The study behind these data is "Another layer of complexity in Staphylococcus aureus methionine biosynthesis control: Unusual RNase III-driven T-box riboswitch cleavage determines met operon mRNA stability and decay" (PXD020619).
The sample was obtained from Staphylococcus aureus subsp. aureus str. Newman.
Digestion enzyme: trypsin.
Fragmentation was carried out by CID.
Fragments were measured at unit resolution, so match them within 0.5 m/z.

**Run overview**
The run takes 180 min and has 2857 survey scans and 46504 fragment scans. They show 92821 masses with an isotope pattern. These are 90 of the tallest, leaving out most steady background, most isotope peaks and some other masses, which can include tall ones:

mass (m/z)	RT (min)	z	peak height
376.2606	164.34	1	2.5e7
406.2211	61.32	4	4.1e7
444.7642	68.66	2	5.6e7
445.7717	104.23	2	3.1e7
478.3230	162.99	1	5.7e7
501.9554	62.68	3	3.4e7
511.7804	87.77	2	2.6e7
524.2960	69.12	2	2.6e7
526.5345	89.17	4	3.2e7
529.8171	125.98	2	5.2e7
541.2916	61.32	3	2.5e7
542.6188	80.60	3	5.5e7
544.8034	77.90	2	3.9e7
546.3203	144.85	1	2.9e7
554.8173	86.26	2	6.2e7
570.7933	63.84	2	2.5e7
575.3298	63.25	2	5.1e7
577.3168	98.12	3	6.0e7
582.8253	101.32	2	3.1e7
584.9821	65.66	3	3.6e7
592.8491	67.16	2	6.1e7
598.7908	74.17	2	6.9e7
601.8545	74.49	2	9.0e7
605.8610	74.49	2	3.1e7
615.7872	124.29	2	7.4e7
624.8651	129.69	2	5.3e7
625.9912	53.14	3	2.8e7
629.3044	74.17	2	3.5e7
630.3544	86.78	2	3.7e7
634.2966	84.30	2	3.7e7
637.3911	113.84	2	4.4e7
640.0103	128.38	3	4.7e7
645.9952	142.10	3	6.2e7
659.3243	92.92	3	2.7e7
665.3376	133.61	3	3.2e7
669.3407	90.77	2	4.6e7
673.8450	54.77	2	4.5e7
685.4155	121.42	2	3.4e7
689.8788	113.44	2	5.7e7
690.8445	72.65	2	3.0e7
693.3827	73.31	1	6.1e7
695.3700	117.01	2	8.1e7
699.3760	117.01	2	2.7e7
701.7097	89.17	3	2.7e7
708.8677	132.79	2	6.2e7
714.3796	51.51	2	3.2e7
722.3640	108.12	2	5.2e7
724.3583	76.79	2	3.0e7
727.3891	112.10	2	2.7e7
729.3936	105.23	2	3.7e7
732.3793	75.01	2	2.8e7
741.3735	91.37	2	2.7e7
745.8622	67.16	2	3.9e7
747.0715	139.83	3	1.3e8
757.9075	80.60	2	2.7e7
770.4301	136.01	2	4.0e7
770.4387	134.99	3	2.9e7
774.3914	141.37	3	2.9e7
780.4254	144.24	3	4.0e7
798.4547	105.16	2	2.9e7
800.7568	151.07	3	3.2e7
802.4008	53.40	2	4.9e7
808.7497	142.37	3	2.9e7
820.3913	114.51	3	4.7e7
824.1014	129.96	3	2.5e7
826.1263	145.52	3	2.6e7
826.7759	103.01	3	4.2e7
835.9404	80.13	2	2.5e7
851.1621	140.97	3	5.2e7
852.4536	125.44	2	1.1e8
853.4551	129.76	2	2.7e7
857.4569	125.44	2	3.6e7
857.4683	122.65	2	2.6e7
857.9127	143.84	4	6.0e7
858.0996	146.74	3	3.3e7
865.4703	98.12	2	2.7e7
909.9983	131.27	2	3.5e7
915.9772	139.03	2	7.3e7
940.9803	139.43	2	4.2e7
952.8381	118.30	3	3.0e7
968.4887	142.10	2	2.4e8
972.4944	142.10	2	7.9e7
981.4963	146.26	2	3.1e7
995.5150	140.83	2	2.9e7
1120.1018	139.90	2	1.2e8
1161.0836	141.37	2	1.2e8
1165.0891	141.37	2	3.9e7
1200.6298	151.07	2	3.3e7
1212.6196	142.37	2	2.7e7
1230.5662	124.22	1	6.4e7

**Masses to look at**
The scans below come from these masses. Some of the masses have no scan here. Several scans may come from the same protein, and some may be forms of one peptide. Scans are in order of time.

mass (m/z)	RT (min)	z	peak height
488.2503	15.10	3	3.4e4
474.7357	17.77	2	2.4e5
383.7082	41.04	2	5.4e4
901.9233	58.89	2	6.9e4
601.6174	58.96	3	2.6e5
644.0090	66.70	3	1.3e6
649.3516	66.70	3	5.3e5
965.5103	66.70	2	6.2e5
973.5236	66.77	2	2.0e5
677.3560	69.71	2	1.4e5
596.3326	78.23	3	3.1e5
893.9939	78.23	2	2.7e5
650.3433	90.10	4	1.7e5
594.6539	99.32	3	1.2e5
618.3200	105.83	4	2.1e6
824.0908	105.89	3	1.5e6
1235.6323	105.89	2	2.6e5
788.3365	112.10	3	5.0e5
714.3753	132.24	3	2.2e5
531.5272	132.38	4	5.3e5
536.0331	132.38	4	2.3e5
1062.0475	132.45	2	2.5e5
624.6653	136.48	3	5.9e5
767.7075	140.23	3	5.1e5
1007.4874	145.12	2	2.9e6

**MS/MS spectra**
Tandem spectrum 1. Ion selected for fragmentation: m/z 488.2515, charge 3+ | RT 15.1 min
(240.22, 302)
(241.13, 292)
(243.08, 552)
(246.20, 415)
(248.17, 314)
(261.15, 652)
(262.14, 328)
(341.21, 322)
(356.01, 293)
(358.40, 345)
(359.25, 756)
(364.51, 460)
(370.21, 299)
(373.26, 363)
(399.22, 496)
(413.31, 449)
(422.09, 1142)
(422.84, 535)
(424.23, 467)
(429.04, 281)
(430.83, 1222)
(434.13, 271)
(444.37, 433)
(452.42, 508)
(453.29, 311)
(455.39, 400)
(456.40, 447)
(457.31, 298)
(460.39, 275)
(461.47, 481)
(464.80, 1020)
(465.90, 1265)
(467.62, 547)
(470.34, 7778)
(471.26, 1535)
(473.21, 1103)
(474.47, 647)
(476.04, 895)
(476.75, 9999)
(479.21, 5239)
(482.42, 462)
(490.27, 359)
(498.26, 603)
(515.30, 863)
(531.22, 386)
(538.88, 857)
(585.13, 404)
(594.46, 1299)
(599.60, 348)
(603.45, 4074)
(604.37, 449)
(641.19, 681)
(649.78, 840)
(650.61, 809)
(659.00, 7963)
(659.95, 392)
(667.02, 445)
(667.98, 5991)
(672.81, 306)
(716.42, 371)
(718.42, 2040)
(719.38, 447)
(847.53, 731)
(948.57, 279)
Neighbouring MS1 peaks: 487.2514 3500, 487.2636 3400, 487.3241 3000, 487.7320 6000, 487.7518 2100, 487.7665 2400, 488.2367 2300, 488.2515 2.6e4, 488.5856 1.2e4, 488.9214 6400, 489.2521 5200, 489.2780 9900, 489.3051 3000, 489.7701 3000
Candidates:
* KEEKTEDINQTK | 99%
Protein: Uncharacterized protein (NCTC10702_01634, A0A380EGC0)
Matched peaks:
- 240.22: b2-H2O
- 248.17: y2
- 373.26: b6++
- 424.23: y7++
- 430.83: b7++
- 465.90: y8-H2O++
- 473.21: y4-NH3
- 490.27: y4
- 515.30: b4
- 538.88: y9++
- 594.46: y10-H2O++
- 603.45: y5
- 604.37: y5 13C
- 649.78: b11-H2O++
- 659.00: b11++
- 667.98: y11++
- 718.42: y6
- 719.38: y6 13C
- 847.53: y7
- 948.57: y8

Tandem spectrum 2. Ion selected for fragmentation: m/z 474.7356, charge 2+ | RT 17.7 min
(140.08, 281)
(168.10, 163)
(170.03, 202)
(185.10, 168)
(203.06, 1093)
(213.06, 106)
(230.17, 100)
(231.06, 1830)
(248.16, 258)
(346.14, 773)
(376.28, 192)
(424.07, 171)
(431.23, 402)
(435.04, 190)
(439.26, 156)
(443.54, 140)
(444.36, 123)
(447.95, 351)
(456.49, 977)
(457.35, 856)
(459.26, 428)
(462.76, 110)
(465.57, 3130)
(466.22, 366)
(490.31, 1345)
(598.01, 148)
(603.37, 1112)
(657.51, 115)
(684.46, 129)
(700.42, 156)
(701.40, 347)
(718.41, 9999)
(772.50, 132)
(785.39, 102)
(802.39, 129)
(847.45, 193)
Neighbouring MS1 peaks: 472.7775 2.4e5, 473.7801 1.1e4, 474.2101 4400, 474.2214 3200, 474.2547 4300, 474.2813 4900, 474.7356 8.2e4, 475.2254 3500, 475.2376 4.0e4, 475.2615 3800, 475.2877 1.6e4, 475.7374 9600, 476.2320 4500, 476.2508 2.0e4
Relative to scan 1, the neutral mass is about 514.28 Da lighter. Shared peaks include that scan's y2, y4, y5 and y6.
Candidates:
* TEDINQTK | 99%
Protein: Uncharacterized protein (NCTC10702_01634, A0A380EGC0)
Matched peaks:
- 203.06: a2
- 231.06: b2
- 248.16: y2
- 346.14: b3
- 376.28: y3
- 431.23: a4
- 459.26: b4
- 465.57: precursor-H2O++
- 490.31: y4
- 603.37: y5
- 718.41: y6
- 802.39: b7

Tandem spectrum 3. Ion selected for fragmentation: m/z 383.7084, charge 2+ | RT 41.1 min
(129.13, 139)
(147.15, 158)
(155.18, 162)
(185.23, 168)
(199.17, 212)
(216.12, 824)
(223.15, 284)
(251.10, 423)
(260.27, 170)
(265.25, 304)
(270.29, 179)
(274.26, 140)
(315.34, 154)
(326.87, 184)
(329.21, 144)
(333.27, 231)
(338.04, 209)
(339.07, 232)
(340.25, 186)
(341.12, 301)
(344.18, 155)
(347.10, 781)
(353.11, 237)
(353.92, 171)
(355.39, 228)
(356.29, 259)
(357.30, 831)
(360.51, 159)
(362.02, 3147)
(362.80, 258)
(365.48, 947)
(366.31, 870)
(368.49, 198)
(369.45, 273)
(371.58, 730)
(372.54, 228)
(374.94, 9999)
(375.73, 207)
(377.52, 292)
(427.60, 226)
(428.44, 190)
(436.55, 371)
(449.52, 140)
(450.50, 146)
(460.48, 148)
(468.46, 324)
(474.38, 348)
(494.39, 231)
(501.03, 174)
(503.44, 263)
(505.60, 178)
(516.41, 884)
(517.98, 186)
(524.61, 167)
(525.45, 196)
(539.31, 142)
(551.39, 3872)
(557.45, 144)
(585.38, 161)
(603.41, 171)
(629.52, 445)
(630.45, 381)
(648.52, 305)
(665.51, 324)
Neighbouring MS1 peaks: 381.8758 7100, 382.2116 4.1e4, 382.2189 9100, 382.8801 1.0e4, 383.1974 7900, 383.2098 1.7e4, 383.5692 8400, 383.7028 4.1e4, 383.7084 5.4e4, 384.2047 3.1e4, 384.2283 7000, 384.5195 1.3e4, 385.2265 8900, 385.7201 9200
Candidates:
* TNGFSLK | 90%
Protein: Glycosyl transferase group 2 family protein (NWMN_0192, A0A0H3KA99)
Matched peaks:
- 199.17: b2-NH3
- 216.12: b2
- 374.94: precursor-H2O++
- 494.39: y4
- 551.39: y5
- 665.51: y6

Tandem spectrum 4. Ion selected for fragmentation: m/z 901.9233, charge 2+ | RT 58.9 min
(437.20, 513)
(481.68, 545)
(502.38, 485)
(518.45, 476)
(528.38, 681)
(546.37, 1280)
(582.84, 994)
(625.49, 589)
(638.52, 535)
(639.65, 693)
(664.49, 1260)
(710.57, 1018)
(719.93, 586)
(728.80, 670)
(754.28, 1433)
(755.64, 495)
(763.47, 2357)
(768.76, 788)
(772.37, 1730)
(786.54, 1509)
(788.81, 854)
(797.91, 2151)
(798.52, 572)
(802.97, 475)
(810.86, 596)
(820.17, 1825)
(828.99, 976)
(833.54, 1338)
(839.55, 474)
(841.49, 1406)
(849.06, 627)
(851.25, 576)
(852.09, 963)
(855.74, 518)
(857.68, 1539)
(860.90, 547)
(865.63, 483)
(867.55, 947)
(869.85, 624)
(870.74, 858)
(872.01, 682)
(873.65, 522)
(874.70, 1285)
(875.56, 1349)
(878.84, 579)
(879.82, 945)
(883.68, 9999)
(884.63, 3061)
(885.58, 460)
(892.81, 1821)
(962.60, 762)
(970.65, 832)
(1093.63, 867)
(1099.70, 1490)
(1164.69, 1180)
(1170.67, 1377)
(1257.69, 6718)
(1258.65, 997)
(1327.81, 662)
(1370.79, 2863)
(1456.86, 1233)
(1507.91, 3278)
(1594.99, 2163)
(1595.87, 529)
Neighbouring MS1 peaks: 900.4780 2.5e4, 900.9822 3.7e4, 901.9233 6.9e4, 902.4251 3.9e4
Candidates:
* HASHLSAEEMAYESLK | 99%
Protein: ATP-dependent protease subunit HslV (hslV, A6QGF3)
Matched peaks:
- 518.45: a5
- 528.38: b5-H2O
- 546.37: b5
- 639.65: y5
- 664.49: b12++
- 710.57: y6
- 828.99: b15++
- 833.54: b8
- 841.49: y7
- 962.60: b9
- 970.65: y8
- 1093.63: b10
- 1099.70: y9
- 1164.69: b11
- 1170.67: y10
- 1257.69: y11
- 1258.65: y11 13C
- 1327.81: b12
- 1370.79: y12
- 1456.86: b13
- 1507.91: y13
- 1594.99: y14
- 1595.87: y14 13C

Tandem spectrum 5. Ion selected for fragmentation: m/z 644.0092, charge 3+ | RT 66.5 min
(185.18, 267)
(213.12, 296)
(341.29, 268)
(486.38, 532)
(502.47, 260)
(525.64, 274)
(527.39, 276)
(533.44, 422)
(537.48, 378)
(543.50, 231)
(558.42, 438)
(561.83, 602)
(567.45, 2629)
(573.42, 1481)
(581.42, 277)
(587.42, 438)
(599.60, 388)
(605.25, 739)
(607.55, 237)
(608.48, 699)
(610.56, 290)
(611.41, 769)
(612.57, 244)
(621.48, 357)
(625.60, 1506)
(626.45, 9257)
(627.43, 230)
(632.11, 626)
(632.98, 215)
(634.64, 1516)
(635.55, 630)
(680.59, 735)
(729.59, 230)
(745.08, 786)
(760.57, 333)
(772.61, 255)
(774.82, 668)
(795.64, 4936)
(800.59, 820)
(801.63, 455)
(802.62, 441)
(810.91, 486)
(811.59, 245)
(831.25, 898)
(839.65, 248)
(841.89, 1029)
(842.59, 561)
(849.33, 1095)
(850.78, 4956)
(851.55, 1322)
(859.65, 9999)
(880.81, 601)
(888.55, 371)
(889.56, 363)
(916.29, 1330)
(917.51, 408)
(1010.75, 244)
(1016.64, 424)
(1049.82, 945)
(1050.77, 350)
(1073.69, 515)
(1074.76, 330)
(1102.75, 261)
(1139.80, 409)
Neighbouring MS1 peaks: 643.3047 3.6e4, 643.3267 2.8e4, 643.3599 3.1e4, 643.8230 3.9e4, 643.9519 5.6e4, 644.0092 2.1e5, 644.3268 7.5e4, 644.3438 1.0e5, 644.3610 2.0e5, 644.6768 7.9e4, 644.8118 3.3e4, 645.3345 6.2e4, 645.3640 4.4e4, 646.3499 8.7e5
Candidates:
* VLQTEEQVDKNIEGISK | 99%
Protein: Tyrosine--tRNA ligase (tyrS, A6QHR2)
Matched peaks:
- 185.18: a2
- 213.12: b2
- 341.29: b3
- 502.47: y9++
- 533.44: y5
- 567.45: y15-H2O+++
- 573.42: y15+++
- 634.64: b11-NH3++
- 680.59: y12++
- 745.08: y13++
- 760.57: y7
- 795.64: y14++
- 849.33: b15++
- 850.78: y15-H2O++ or y15-NH3++
- 859.65: y15++
- 888.55: y8
- 916.29: y16++
- 1102.75: y10

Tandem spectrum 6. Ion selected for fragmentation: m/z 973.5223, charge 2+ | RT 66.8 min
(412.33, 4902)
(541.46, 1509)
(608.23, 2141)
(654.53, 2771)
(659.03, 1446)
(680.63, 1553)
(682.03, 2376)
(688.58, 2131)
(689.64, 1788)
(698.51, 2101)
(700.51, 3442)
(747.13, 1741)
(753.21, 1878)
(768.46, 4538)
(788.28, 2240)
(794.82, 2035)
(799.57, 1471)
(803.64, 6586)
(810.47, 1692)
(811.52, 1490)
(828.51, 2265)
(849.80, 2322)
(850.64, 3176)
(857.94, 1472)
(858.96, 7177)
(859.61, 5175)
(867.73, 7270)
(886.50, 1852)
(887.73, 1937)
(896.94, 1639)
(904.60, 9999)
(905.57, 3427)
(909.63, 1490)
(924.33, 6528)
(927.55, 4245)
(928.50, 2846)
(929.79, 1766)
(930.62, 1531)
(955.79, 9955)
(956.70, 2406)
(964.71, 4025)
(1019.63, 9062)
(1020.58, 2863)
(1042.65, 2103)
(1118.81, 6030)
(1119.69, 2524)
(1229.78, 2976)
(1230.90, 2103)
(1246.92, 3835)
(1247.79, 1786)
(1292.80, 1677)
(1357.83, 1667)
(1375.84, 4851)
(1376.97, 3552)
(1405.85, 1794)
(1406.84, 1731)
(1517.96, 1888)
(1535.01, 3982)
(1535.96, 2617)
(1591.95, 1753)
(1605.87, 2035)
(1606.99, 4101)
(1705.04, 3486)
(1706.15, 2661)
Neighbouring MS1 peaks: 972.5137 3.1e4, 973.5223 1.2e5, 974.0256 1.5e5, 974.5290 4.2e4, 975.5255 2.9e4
Compared with scan 5, the neutral mass is about 16.02 Da heavier. Shifted by that mass, divided by the ion's charge: scan 5's y8 to 904.60, y10 to 1118.81, y12++ to 688.58, y13++ to 753.21, y14++ to 803.64.
Candidates:
* VLQTEEQVDK(+8)NIEGISK(+8) | 99%
Protein: Tyrosine--tRNA ligase (tyrS, A6QHR2)
Matched peaks:
- 412.33: y4
- 541.46: y5
- 654.53: y6
- 688.58: y12++
- 700.51: b6
- 753.21: y13++
- 768.46: y7
- 803.64: y14++
- 810.47: b7-H2O
- 828.51: b7
- 867.73: y15++
- 904.60: y8
- 905.57: y8 13C
- 909.63: b8-H2O
- 924.33: y16++
- 927.55: b8
- 928.50: b8 13C
- 964.71: precursor-H2O++
- 1019.63: y9
- 1020.58: y9 13C
- 1042.65: b9
- 1118.81: y10
- 1119.69: y10 13C
- 1229.78: y11-NH3
- 1230.90: y11-NH3 13C
- 1246.92: y11
- 1247.79: y11 13C
- 1292.80: b11
- 1357.83: y12-H2O
- 1375.84: y12
- 1376.97: y12 13C
- 1405.85: b12
- 1406.84: b12 13C
- 1517.96: b13-NH3
- 1535.01: b13
- 1535.96: b13 13C
- 1591.95: b14
- 1605.87: y14
- 1705.04: b15
- 1706.15: b15 13C

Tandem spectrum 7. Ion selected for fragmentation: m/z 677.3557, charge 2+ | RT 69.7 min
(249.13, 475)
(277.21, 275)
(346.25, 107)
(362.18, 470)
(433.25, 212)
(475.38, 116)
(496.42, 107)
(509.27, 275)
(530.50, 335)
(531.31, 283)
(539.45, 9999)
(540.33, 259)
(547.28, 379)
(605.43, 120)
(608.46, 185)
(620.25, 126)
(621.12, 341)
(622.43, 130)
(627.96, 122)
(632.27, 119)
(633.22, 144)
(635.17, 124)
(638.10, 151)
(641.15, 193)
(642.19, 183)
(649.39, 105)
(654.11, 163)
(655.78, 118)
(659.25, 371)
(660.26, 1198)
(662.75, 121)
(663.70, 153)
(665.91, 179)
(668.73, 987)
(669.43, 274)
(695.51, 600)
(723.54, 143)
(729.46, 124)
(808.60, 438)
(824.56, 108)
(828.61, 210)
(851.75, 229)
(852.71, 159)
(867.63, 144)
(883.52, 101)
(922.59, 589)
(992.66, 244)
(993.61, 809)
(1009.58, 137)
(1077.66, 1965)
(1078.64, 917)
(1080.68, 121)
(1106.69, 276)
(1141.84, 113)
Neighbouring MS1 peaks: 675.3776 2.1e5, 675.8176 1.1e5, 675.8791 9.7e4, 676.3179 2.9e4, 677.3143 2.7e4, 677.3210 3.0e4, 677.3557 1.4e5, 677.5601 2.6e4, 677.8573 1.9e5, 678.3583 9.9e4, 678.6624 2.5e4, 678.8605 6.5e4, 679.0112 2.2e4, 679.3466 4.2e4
Candidates:
* IYPEQTFISQK | 99%
Protein: Aerobactin biosynthesis IucA/IucC family protein (NWMN_2080, A0A0H3K9W0)
Matched peaks:
- 249.13: a2
- 277.21: b2
- 530.50: y9-H2O++
- 539.45: y9++
- 621.12: y10++
- 668.73: precursor-H2O++
- 992.66: b8
- 1077.66: y9
- 1078.64: y9 13C

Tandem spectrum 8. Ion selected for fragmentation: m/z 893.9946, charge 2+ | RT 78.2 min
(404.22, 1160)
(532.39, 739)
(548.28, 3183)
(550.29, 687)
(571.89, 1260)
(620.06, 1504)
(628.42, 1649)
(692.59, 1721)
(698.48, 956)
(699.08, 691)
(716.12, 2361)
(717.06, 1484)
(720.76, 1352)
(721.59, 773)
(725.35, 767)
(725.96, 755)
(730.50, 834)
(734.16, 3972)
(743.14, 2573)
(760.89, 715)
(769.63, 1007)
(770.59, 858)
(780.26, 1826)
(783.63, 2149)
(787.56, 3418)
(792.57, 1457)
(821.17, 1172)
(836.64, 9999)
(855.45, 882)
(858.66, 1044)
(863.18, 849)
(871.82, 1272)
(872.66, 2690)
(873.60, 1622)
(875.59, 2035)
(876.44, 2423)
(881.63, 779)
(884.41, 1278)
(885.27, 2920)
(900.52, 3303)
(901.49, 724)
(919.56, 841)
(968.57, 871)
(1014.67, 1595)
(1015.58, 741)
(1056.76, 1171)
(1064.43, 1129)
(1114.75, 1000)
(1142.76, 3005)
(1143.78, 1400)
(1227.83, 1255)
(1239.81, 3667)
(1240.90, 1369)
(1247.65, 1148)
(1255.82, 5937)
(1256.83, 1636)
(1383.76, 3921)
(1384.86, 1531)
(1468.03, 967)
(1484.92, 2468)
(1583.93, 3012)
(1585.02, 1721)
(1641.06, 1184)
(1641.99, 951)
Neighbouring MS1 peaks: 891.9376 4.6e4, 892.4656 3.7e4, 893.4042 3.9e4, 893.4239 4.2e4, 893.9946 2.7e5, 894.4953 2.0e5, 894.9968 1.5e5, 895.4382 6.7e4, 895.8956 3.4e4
Candidates:
* DIYRPAAINQLQTVGK | 99%
Protein: Signal recognition particle protein (ffh, A0A0H3K7R7)
Matched peaks:
- 404.22: y4
- 532.39: y5
- 548.28: b4
- 571.89: y11++ or b10++
- 628.42: b5-NH3 or y6-NH3
- 692.59: b12++
- 698.48: b6-H2O
- 743.14: b13++
- 769.63: b7-H2O
- 780.26: y14++
- 787.56: b7
- 792.57: b14++
- 821.17: b15++
- 836.64: y15++
- 885.27: precursor-H2O++
- 900.52: b8
- 901.49: b8 13C
- 1014.67: b9
- 1015.58: b9 13C
- 1142.76: y11
- 1143.78: y11 13C
- 1227.83: a11
- 1239.81: y12
- 1240.90: y12 13C
- 1255.82: b11
- 1256.83: b11 13C
- 1383.76: b12
- 1384.86: b12 13C
- 1484.92: b13
- 1583.93: b14
- 1585.02: b14 13C
- 1641.06: b15
- 1641.99: b15 13C

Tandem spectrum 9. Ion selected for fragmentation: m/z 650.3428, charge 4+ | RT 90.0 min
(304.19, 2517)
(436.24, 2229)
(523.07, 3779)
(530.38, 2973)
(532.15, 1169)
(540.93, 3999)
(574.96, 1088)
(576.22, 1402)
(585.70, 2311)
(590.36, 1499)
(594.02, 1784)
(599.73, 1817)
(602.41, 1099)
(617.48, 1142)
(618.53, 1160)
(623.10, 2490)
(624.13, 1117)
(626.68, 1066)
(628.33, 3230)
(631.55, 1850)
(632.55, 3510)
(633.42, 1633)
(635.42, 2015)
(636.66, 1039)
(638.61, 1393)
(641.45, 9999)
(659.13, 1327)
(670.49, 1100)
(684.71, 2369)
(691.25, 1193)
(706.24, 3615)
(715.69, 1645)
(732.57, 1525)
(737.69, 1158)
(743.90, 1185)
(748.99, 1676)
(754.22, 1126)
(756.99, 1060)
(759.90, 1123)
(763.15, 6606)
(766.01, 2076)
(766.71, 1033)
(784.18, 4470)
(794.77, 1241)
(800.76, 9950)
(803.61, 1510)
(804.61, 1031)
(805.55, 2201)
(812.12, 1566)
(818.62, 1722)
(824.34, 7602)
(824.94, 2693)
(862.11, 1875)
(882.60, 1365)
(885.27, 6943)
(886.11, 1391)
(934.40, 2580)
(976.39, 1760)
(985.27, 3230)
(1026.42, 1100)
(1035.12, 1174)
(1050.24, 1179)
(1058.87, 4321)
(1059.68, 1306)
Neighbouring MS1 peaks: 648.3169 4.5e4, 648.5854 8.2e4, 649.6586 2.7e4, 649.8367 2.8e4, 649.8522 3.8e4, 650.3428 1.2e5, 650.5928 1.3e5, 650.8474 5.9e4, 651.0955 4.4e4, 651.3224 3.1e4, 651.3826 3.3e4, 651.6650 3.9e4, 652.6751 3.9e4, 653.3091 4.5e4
Candidates:
* KALGIFTVSDHILRDEATTPEER | 99%
Protein: Purine nucleoside phosphorylase DeoD-type (deoD, A0A0H3K9T7)
Matched peaks:
- 304.19: y2
- 523.07: y13+++
- 530.38: y4
- 585.70: b11++
- 602.41: y10++ or a6
- 659.13: y11++
- 706.24: y18+++
- 715.69: y12++
- 763.15: y20+++
- 784.18: y13++
- 800.76: y21+++
- 824.34: y22+++
- 885.27: y15++
- 934.40: y16++ or b17++
- 985.27: y17++
- 1035.12: b19++
- 1058.87: y18++

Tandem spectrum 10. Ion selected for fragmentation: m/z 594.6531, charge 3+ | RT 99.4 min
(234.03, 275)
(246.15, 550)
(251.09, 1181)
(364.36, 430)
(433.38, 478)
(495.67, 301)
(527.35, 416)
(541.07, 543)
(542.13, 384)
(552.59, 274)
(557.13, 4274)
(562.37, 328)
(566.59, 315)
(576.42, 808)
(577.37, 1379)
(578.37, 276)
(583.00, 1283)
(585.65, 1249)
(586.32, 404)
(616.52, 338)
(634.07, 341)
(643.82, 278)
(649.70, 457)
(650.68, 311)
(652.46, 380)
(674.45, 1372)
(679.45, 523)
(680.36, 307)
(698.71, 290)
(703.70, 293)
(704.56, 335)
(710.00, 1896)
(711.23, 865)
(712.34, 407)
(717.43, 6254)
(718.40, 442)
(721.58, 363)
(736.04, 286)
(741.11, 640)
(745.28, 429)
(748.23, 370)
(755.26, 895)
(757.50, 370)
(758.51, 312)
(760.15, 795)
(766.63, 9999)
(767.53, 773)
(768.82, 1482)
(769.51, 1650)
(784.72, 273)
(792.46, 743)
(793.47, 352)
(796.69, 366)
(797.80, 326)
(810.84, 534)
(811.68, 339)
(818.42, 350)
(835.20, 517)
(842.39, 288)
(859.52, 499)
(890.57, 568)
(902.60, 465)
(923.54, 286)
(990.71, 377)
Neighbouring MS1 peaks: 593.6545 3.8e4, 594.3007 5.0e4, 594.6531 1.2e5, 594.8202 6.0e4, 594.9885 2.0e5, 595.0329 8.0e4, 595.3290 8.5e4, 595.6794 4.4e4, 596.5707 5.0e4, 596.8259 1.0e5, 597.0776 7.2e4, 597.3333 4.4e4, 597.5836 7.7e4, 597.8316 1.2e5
Candidates:
* LHIDEALMNELKEVK | 99%
Protein: Signal recognition particle protein (ffh, A0A0H3K7R7)
Matched peaks:
- 246.15: y2
- 251.09: b2
- 364.36: b3
- 557.13: y14+++
- 616.52: y5
- 652.46: y11++
- 679.45: b6
- 710.00: y12++
- 766.63: y13++
- 768.82: b13++
- 792.46: b7
- 793.47: b7 13C
- 859.52: y7
- 923.54: b8

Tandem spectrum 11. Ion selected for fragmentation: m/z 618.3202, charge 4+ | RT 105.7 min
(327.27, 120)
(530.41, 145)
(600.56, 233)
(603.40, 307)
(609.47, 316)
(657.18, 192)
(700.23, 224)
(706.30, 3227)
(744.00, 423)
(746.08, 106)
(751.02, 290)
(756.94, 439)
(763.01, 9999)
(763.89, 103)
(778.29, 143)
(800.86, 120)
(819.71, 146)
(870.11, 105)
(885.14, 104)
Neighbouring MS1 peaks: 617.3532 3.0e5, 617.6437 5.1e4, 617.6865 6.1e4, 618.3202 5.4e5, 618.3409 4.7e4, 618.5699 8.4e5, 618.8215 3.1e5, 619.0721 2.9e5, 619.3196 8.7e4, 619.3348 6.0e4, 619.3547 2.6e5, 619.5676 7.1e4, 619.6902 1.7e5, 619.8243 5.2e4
Candidates:
* ALGIFTVSDHILRDEATTPEER | 90%
Protein: Purine nucleoside phosphorylase DeoD-type (deoD, A0A0H3K9T7)
Matched peaks:
- 603.40: b6
- 706.30: y18+++
- 744.00: y19+++
- 763.01: y20+++

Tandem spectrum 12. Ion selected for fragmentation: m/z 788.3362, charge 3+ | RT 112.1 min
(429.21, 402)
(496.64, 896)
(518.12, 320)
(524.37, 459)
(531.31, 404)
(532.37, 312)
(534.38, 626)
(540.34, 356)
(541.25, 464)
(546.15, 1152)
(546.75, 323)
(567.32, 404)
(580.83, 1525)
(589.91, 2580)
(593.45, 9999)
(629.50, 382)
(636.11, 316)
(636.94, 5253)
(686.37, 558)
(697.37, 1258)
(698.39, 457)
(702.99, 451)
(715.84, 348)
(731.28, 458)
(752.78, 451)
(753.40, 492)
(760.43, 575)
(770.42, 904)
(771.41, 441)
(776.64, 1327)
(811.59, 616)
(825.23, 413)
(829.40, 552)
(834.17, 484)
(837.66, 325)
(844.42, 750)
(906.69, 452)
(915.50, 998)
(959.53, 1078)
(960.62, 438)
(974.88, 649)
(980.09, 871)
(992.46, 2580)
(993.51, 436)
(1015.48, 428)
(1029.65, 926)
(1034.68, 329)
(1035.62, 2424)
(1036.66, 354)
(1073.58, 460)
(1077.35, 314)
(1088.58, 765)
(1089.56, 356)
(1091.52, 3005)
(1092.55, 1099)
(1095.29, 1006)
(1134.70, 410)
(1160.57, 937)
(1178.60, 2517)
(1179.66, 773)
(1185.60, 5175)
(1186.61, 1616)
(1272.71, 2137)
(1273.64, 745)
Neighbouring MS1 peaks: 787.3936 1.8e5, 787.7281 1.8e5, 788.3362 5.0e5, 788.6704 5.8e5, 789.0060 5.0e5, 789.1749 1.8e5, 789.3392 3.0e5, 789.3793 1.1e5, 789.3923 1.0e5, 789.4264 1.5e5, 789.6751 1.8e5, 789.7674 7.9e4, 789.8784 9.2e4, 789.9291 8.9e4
Candidates:
* EGEHMSSAYVSPEDFYEVMR | 99%
Protein: Glycosyl transferase group 2 family protein (NWMN_0192, A0A0H3KA99)
Matched peaks:
- 496.64: b9++
- 534.38: y4
- 546.15: b10++
- 580.83: b11-H2O++
- 589.91: b11++
- 593.45: y9++
- 636.94: y10++
- 686.37: y11++
- 697.37: y5
- 698.39: y5 13C
- 702.99: b13++
- 760.43: b14++
- 829.40: b8
- 844.42: y6
- 915.50: b16++
- 959.53: y7
- 960.62: y7 13C
- 980.09: b17++
- 992.46: b9
- 993.51: b9 13C
- 1029.65: b18++
- 1088.58: y8
- 1089.56: y8 13C
- 1091.52: b10
- 1092.55: b10 13C
- 1095.29: b19++
- 1160.57: b11-H2O
- 1178.60: b11
- 1179.66: b11 13C
- 1185.60: y9
- 1186.61: y9 13C
- 1272.71: y10
- 1273.64: y10 13C

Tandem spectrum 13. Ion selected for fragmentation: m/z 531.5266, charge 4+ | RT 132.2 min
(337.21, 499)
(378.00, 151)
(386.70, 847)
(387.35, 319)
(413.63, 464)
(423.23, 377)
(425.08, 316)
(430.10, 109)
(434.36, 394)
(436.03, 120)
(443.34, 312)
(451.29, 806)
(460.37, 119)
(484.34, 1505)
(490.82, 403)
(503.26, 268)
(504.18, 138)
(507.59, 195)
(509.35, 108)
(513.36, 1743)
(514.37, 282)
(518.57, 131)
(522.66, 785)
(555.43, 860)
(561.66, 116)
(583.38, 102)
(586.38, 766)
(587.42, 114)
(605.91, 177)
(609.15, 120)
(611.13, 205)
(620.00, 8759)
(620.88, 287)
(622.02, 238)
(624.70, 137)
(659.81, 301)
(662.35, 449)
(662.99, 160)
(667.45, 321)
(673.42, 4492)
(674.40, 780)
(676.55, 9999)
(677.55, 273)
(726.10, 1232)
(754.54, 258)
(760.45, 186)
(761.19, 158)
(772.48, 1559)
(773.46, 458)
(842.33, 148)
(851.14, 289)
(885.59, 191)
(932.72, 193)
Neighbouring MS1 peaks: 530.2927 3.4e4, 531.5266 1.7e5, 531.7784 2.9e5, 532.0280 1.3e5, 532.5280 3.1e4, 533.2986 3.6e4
Candidates:
* HIDRDVIMEELVSYYLK | 99%
Protein: UPF0297 protein NWMN_1518 (NWMN_1518, A6QHF8)
Matched peaks:
- 337.21: y5++
- 386.70: y6++
- 423.23: y3
- 443.34: y7++
- 451.29: b11+++
- 484.34: b12+++
- 490.82: b8++
- 513.36: b13+++
- 555.43: b9++
- 586.38: y4
- 587.42: y4 13C
- 620.00: b10++
- 673.42: y5
- 674.40: y5 13C
- 676.55: b11++
- 726.10: b12++
- 754.54: y6-H2O
- 772.48: y6
- 773.46: y6 13C
- 851.14: b14++

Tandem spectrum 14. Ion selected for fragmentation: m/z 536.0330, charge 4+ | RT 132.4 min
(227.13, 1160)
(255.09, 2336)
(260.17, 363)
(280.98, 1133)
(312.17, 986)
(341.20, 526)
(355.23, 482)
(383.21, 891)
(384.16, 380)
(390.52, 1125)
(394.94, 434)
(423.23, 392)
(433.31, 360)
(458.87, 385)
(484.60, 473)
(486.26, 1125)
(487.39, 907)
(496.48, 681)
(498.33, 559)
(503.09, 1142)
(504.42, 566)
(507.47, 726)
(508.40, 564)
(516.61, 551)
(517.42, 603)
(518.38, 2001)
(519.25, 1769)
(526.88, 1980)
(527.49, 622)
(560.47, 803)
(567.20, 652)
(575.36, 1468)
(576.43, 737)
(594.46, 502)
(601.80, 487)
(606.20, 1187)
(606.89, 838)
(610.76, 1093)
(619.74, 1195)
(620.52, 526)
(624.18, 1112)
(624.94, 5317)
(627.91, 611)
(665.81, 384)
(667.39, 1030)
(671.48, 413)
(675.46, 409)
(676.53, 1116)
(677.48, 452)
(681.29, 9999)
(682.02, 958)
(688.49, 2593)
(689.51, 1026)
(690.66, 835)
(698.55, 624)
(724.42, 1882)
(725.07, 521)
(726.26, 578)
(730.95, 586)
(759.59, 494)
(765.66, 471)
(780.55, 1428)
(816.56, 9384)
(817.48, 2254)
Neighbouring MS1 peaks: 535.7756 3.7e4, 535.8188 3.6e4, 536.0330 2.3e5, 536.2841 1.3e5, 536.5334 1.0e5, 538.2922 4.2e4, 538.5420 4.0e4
Candidates:
* HIDR(+10)DVIMEELVSYYLK(+8) | 30%
Protein: UPF0297 protein NWMN_1518 (NWMN_1518, A6QHF8), if the peptide is right
Matched peaks:
- 560.47: b9++
- 594.46: y4
- 624.94: b10++
- 681.29: y5
- 698.55: y11++
- 730.95: b12++
- 780.55: y6

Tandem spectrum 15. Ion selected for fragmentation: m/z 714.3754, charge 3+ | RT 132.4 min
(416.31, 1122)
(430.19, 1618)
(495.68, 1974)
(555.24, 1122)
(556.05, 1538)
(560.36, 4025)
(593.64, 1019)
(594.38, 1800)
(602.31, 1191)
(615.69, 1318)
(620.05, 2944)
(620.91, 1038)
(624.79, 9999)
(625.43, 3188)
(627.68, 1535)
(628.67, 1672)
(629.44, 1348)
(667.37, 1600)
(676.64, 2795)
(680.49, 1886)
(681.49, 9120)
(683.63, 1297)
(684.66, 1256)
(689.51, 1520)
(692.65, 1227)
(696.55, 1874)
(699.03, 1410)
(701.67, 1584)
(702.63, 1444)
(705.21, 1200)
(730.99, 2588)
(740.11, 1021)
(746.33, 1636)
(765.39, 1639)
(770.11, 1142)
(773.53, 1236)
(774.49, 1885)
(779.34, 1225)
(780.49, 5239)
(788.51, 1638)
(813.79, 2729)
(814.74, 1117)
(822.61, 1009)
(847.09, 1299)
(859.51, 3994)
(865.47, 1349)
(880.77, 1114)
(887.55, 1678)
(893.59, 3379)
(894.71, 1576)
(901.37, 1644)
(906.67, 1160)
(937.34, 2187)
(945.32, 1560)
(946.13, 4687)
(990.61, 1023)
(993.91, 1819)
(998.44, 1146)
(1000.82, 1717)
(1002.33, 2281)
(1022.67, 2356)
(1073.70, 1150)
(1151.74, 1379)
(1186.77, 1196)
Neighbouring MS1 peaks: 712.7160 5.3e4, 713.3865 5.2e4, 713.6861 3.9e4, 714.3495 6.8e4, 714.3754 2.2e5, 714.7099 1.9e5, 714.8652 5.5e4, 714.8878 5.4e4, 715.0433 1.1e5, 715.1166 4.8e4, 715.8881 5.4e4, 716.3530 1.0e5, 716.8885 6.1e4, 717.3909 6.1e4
Candidates:
* HIDR(+10)DVIMEELVSYYLK(+8) | 99%
Protein: UPF0297 protein NWMN_1518 (NWMN_1518, A6QHF8)
Matched peaks:
- 560.36: b9++
- 594.38: y4
- 624.79: b10++
- 681.49: y5 or b11++
- 730.99: b12++
- 774.49: b13++
- 780.49: y6
- 847.09: b14-H2O++
- 859.51: b7
- 893.59: y7
- 894.71: y7 13C
- 946.13: y15++
- 990.61: b8
- 1022.67: y8
- 1151.74: y9

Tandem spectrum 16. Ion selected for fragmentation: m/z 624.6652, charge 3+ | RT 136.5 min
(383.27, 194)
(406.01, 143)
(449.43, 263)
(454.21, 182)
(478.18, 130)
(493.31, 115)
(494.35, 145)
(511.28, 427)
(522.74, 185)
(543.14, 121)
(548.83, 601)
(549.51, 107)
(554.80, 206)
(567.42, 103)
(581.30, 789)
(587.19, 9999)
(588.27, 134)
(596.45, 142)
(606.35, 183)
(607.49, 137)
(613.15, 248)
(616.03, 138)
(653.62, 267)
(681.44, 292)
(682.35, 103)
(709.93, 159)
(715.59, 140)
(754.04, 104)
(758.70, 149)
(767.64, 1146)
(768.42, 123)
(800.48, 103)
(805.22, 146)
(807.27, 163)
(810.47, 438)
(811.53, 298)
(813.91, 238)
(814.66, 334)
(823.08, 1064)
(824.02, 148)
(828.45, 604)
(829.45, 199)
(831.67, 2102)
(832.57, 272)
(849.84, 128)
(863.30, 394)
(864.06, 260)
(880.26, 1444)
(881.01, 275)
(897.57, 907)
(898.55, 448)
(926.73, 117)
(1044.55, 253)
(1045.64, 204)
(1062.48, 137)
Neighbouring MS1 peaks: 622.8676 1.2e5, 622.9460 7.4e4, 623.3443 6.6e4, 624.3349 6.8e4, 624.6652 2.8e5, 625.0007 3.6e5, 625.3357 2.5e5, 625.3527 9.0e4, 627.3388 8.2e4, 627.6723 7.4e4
Candidates:
* LPQDINFFSWLQHVK | 99%
Protein: Aerobactin biosynthesis IucA/IucC family protein (NWMN_2080, A0A0H3K9W0)
Matched peaks:
- 449.43: y7++
- 511.28: y4
- 587.19: y14+++
- 653.62: y10++
- 767.64: y12++
- 813.91: b13++
- 828.45: b7
- 829.45: b7 13C
- 831.67: y13++
- 880.26: y14++
- 897.57: y7
- 898.55: y7 13C

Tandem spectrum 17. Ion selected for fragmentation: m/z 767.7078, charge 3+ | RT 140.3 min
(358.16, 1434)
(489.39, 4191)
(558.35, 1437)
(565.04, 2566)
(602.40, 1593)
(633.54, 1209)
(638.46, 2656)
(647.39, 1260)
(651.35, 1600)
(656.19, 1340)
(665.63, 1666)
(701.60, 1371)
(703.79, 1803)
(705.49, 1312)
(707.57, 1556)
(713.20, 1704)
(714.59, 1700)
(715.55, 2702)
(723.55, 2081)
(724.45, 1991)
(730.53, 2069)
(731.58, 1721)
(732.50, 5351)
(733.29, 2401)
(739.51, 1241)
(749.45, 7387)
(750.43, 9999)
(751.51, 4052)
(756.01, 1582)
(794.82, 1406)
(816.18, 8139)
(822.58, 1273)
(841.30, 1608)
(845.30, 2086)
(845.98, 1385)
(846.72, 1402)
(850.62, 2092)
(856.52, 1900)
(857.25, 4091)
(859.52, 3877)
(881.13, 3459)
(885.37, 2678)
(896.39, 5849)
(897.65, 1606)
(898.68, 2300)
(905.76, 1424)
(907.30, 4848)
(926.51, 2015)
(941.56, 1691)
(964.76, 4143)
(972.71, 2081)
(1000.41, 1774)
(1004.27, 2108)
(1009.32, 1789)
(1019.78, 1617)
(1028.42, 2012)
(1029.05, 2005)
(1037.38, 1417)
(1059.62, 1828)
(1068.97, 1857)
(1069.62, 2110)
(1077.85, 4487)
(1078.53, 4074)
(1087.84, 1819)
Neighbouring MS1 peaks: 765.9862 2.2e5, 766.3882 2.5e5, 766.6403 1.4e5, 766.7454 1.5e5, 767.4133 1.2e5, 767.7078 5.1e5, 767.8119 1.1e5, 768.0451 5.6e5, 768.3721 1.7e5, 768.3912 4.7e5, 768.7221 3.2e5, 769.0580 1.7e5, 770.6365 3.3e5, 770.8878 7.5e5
Candidates:
* MRESSFTLDDFLEQLDQVK | 99%
Protein: Signal recognition particle protein (ffh, A0A0H3K7R7)
Matched peaks:
- 489.39: y4
- 602.40: y5
- 665.63: b11++
- 730.53: y6
- 850.62: b14++
- 859.52: y7
- 907.30: b15++
- 964.76: b16++
- 972.71: y8
- 1077.85: b18++

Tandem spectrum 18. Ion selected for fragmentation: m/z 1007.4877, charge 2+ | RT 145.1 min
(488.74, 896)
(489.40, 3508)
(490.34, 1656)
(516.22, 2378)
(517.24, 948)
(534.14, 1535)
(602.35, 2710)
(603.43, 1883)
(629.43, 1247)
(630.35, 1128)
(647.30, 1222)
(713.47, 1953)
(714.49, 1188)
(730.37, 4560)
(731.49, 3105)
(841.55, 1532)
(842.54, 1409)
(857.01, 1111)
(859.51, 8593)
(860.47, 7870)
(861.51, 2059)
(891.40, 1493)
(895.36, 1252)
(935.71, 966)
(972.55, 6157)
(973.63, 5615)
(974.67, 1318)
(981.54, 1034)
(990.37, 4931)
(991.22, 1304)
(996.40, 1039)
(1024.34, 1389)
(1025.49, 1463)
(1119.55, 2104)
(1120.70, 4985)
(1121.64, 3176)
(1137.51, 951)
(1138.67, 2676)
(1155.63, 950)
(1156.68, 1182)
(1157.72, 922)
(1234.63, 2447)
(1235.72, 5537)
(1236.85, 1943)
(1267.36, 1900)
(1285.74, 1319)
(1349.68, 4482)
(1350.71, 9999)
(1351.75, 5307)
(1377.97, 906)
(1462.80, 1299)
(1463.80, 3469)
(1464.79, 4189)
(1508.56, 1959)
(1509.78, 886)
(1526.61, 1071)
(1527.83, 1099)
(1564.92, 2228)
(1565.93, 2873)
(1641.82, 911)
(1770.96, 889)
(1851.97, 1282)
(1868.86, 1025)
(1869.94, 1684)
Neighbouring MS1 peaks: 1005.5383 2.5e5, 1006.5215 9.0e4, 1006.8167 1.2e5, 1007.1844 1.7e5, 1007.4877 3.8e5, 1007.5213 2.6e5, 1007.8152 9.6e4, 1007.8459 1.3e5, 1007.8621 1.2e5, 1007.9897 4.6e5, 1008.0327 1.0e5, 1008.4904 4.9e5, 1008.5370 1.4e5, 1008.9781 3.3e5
Relative to scan 17, the neutral mass is about 287.14 Da lighter. The peaks in common include that scan's y4, y5, y6, y7 and y8.
Candidates:
* ESSFTLDDFLEQLDQVK | 99%
Protein: Signal recognition particle protein (ffh, A0A0H3K7R7)
Matched peaks:
- 489.40: y4
- 534.14: b5-H2O
- 602.35: y5
- 647.30: b6-H2O
- 713.47: y6-NH3
- 714.49: y6-NH3 13C
- 730.37: y6
- 859.51: y7
- 895.36: b8
- 972.55: y8
- 1024.34: b9-H2O
- 1119.55: y9
- 1137.51: b10-H2O
- 1155.63: b10
- 1234.63: y10
- 1349.68: y11
- 1462.80: y12

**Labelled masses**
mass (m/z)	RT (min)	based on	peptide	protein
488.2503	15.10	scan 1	KEEKTEDINQTK	Uncharacterized protein (A0A380EGC0)
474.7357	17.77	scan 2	TEDINQTK	Uncharacterized protein (A0A380EGC0)
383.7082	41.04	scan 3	TNGFSLK	Glycosyl transferase group 2 family protein (A0A0H3KA99)
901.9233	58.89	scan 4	HASHLSAEEMAYESLK	hslV
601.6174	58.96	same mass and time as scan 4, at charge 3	HASHLSAEEMAYESLK	hslV
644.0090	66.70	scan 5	VLQTEEQVDKNIEGISK	tyrS
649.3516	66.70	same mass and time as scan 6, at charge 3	VLQTEEQVDK(+8)NIEGISK(+8)	tyrS
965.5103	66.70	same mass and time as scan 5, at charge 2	VLQTEEQVDKNIEGISK	tyrS
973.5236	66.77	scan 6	VLQTEEQVDK(+8)NIEGISK(+8)	tyrS
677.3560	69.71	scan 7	IYPEQTFISQK	Aerobactin biosynthesis IucA/IucC family protein (A0A0H3K9W0)
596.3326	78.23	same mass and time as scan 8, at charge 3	DIYRPAAINQLQTVGK	ffh
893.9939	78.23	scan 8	DIYRPAAINQLQTVGK	ffh
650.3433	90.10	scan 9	KALGIFTVSDHILRDEATTPEER	deoD
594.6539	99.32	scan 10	LHIDEALMNELKEVK	ffh
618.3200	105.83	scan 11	ALGIFTVSDHILRDEATTPEER	deoD
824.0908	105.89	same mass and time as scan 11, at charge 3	ALGIFTVSDHILRDEATTPEER	deoD
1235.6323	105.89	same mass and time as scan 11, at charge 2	ALGIFTVSDHILRDEATTPEER	deoD
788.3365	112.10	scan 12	EGEHMSSAYVSPEDFYEVMR	Glycosyl transferase group 2 family protein (A0A0H3KA99)
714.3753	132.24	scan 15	HIDR(+10)DVIMEELVSYYLK(+8)	NWMN_1518
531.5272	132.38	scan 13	HIDRDVIMEELVSYYLK	NWMN_1518
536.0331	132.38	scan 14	HIDR(+10)DVIMEELVSYYLK(+8) (only a guess)	NWMN_1518, if the peptide is right
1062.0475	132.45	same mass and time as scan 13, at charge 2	HIDRDVIMEELVSYYLK	NWMN_1518
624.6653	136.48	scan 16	LPQDINFFSWLQHVK	Aerobactin biosynthesis IucA/IucC family protein (A0A0H3K9W0)
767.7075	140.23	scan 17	MRESSFTLDDFLEQLDQVK	ffh
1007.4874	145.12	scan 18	ESSFTLDDFLEQLDQVK	ffh

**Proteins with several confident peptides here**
- Scans 1 and 2: 2 peptides of Uncharacterized protein (NCTC10702_01634, A0A380EGC0). These scans cover residues 25-36 of its 44 residues.
- Scans 3 and 12: 2 peptides of Glycosyl transferase group 2 family protein (NWMN_0192, A0A0H3KA99). These scans cover residues 207-226 and 259-265 of its 573 residues.
- Scans 7 and 16: 2 peptides of Aerobactin biosynthesis IucA/IucC family protein (NWMN_2080, A0A0H3K9W0). These scans cover residues 26-36 and 135-149 of its 585 residues.
- Scans 8, 10, 17 and 18: 4 peptides of Signal recognition particle protein (ffh, A0A0H3K7R7). These scans cover residues 139-154, 196-210 and 324-342 of its 455 residues.
- Scans 9 and 11: 2 peptides of Purine nucleoside phosphorylase DeoD-type (deoD, A0A0H3K9T7). These scans cover residues 198-220 of its 236 residues.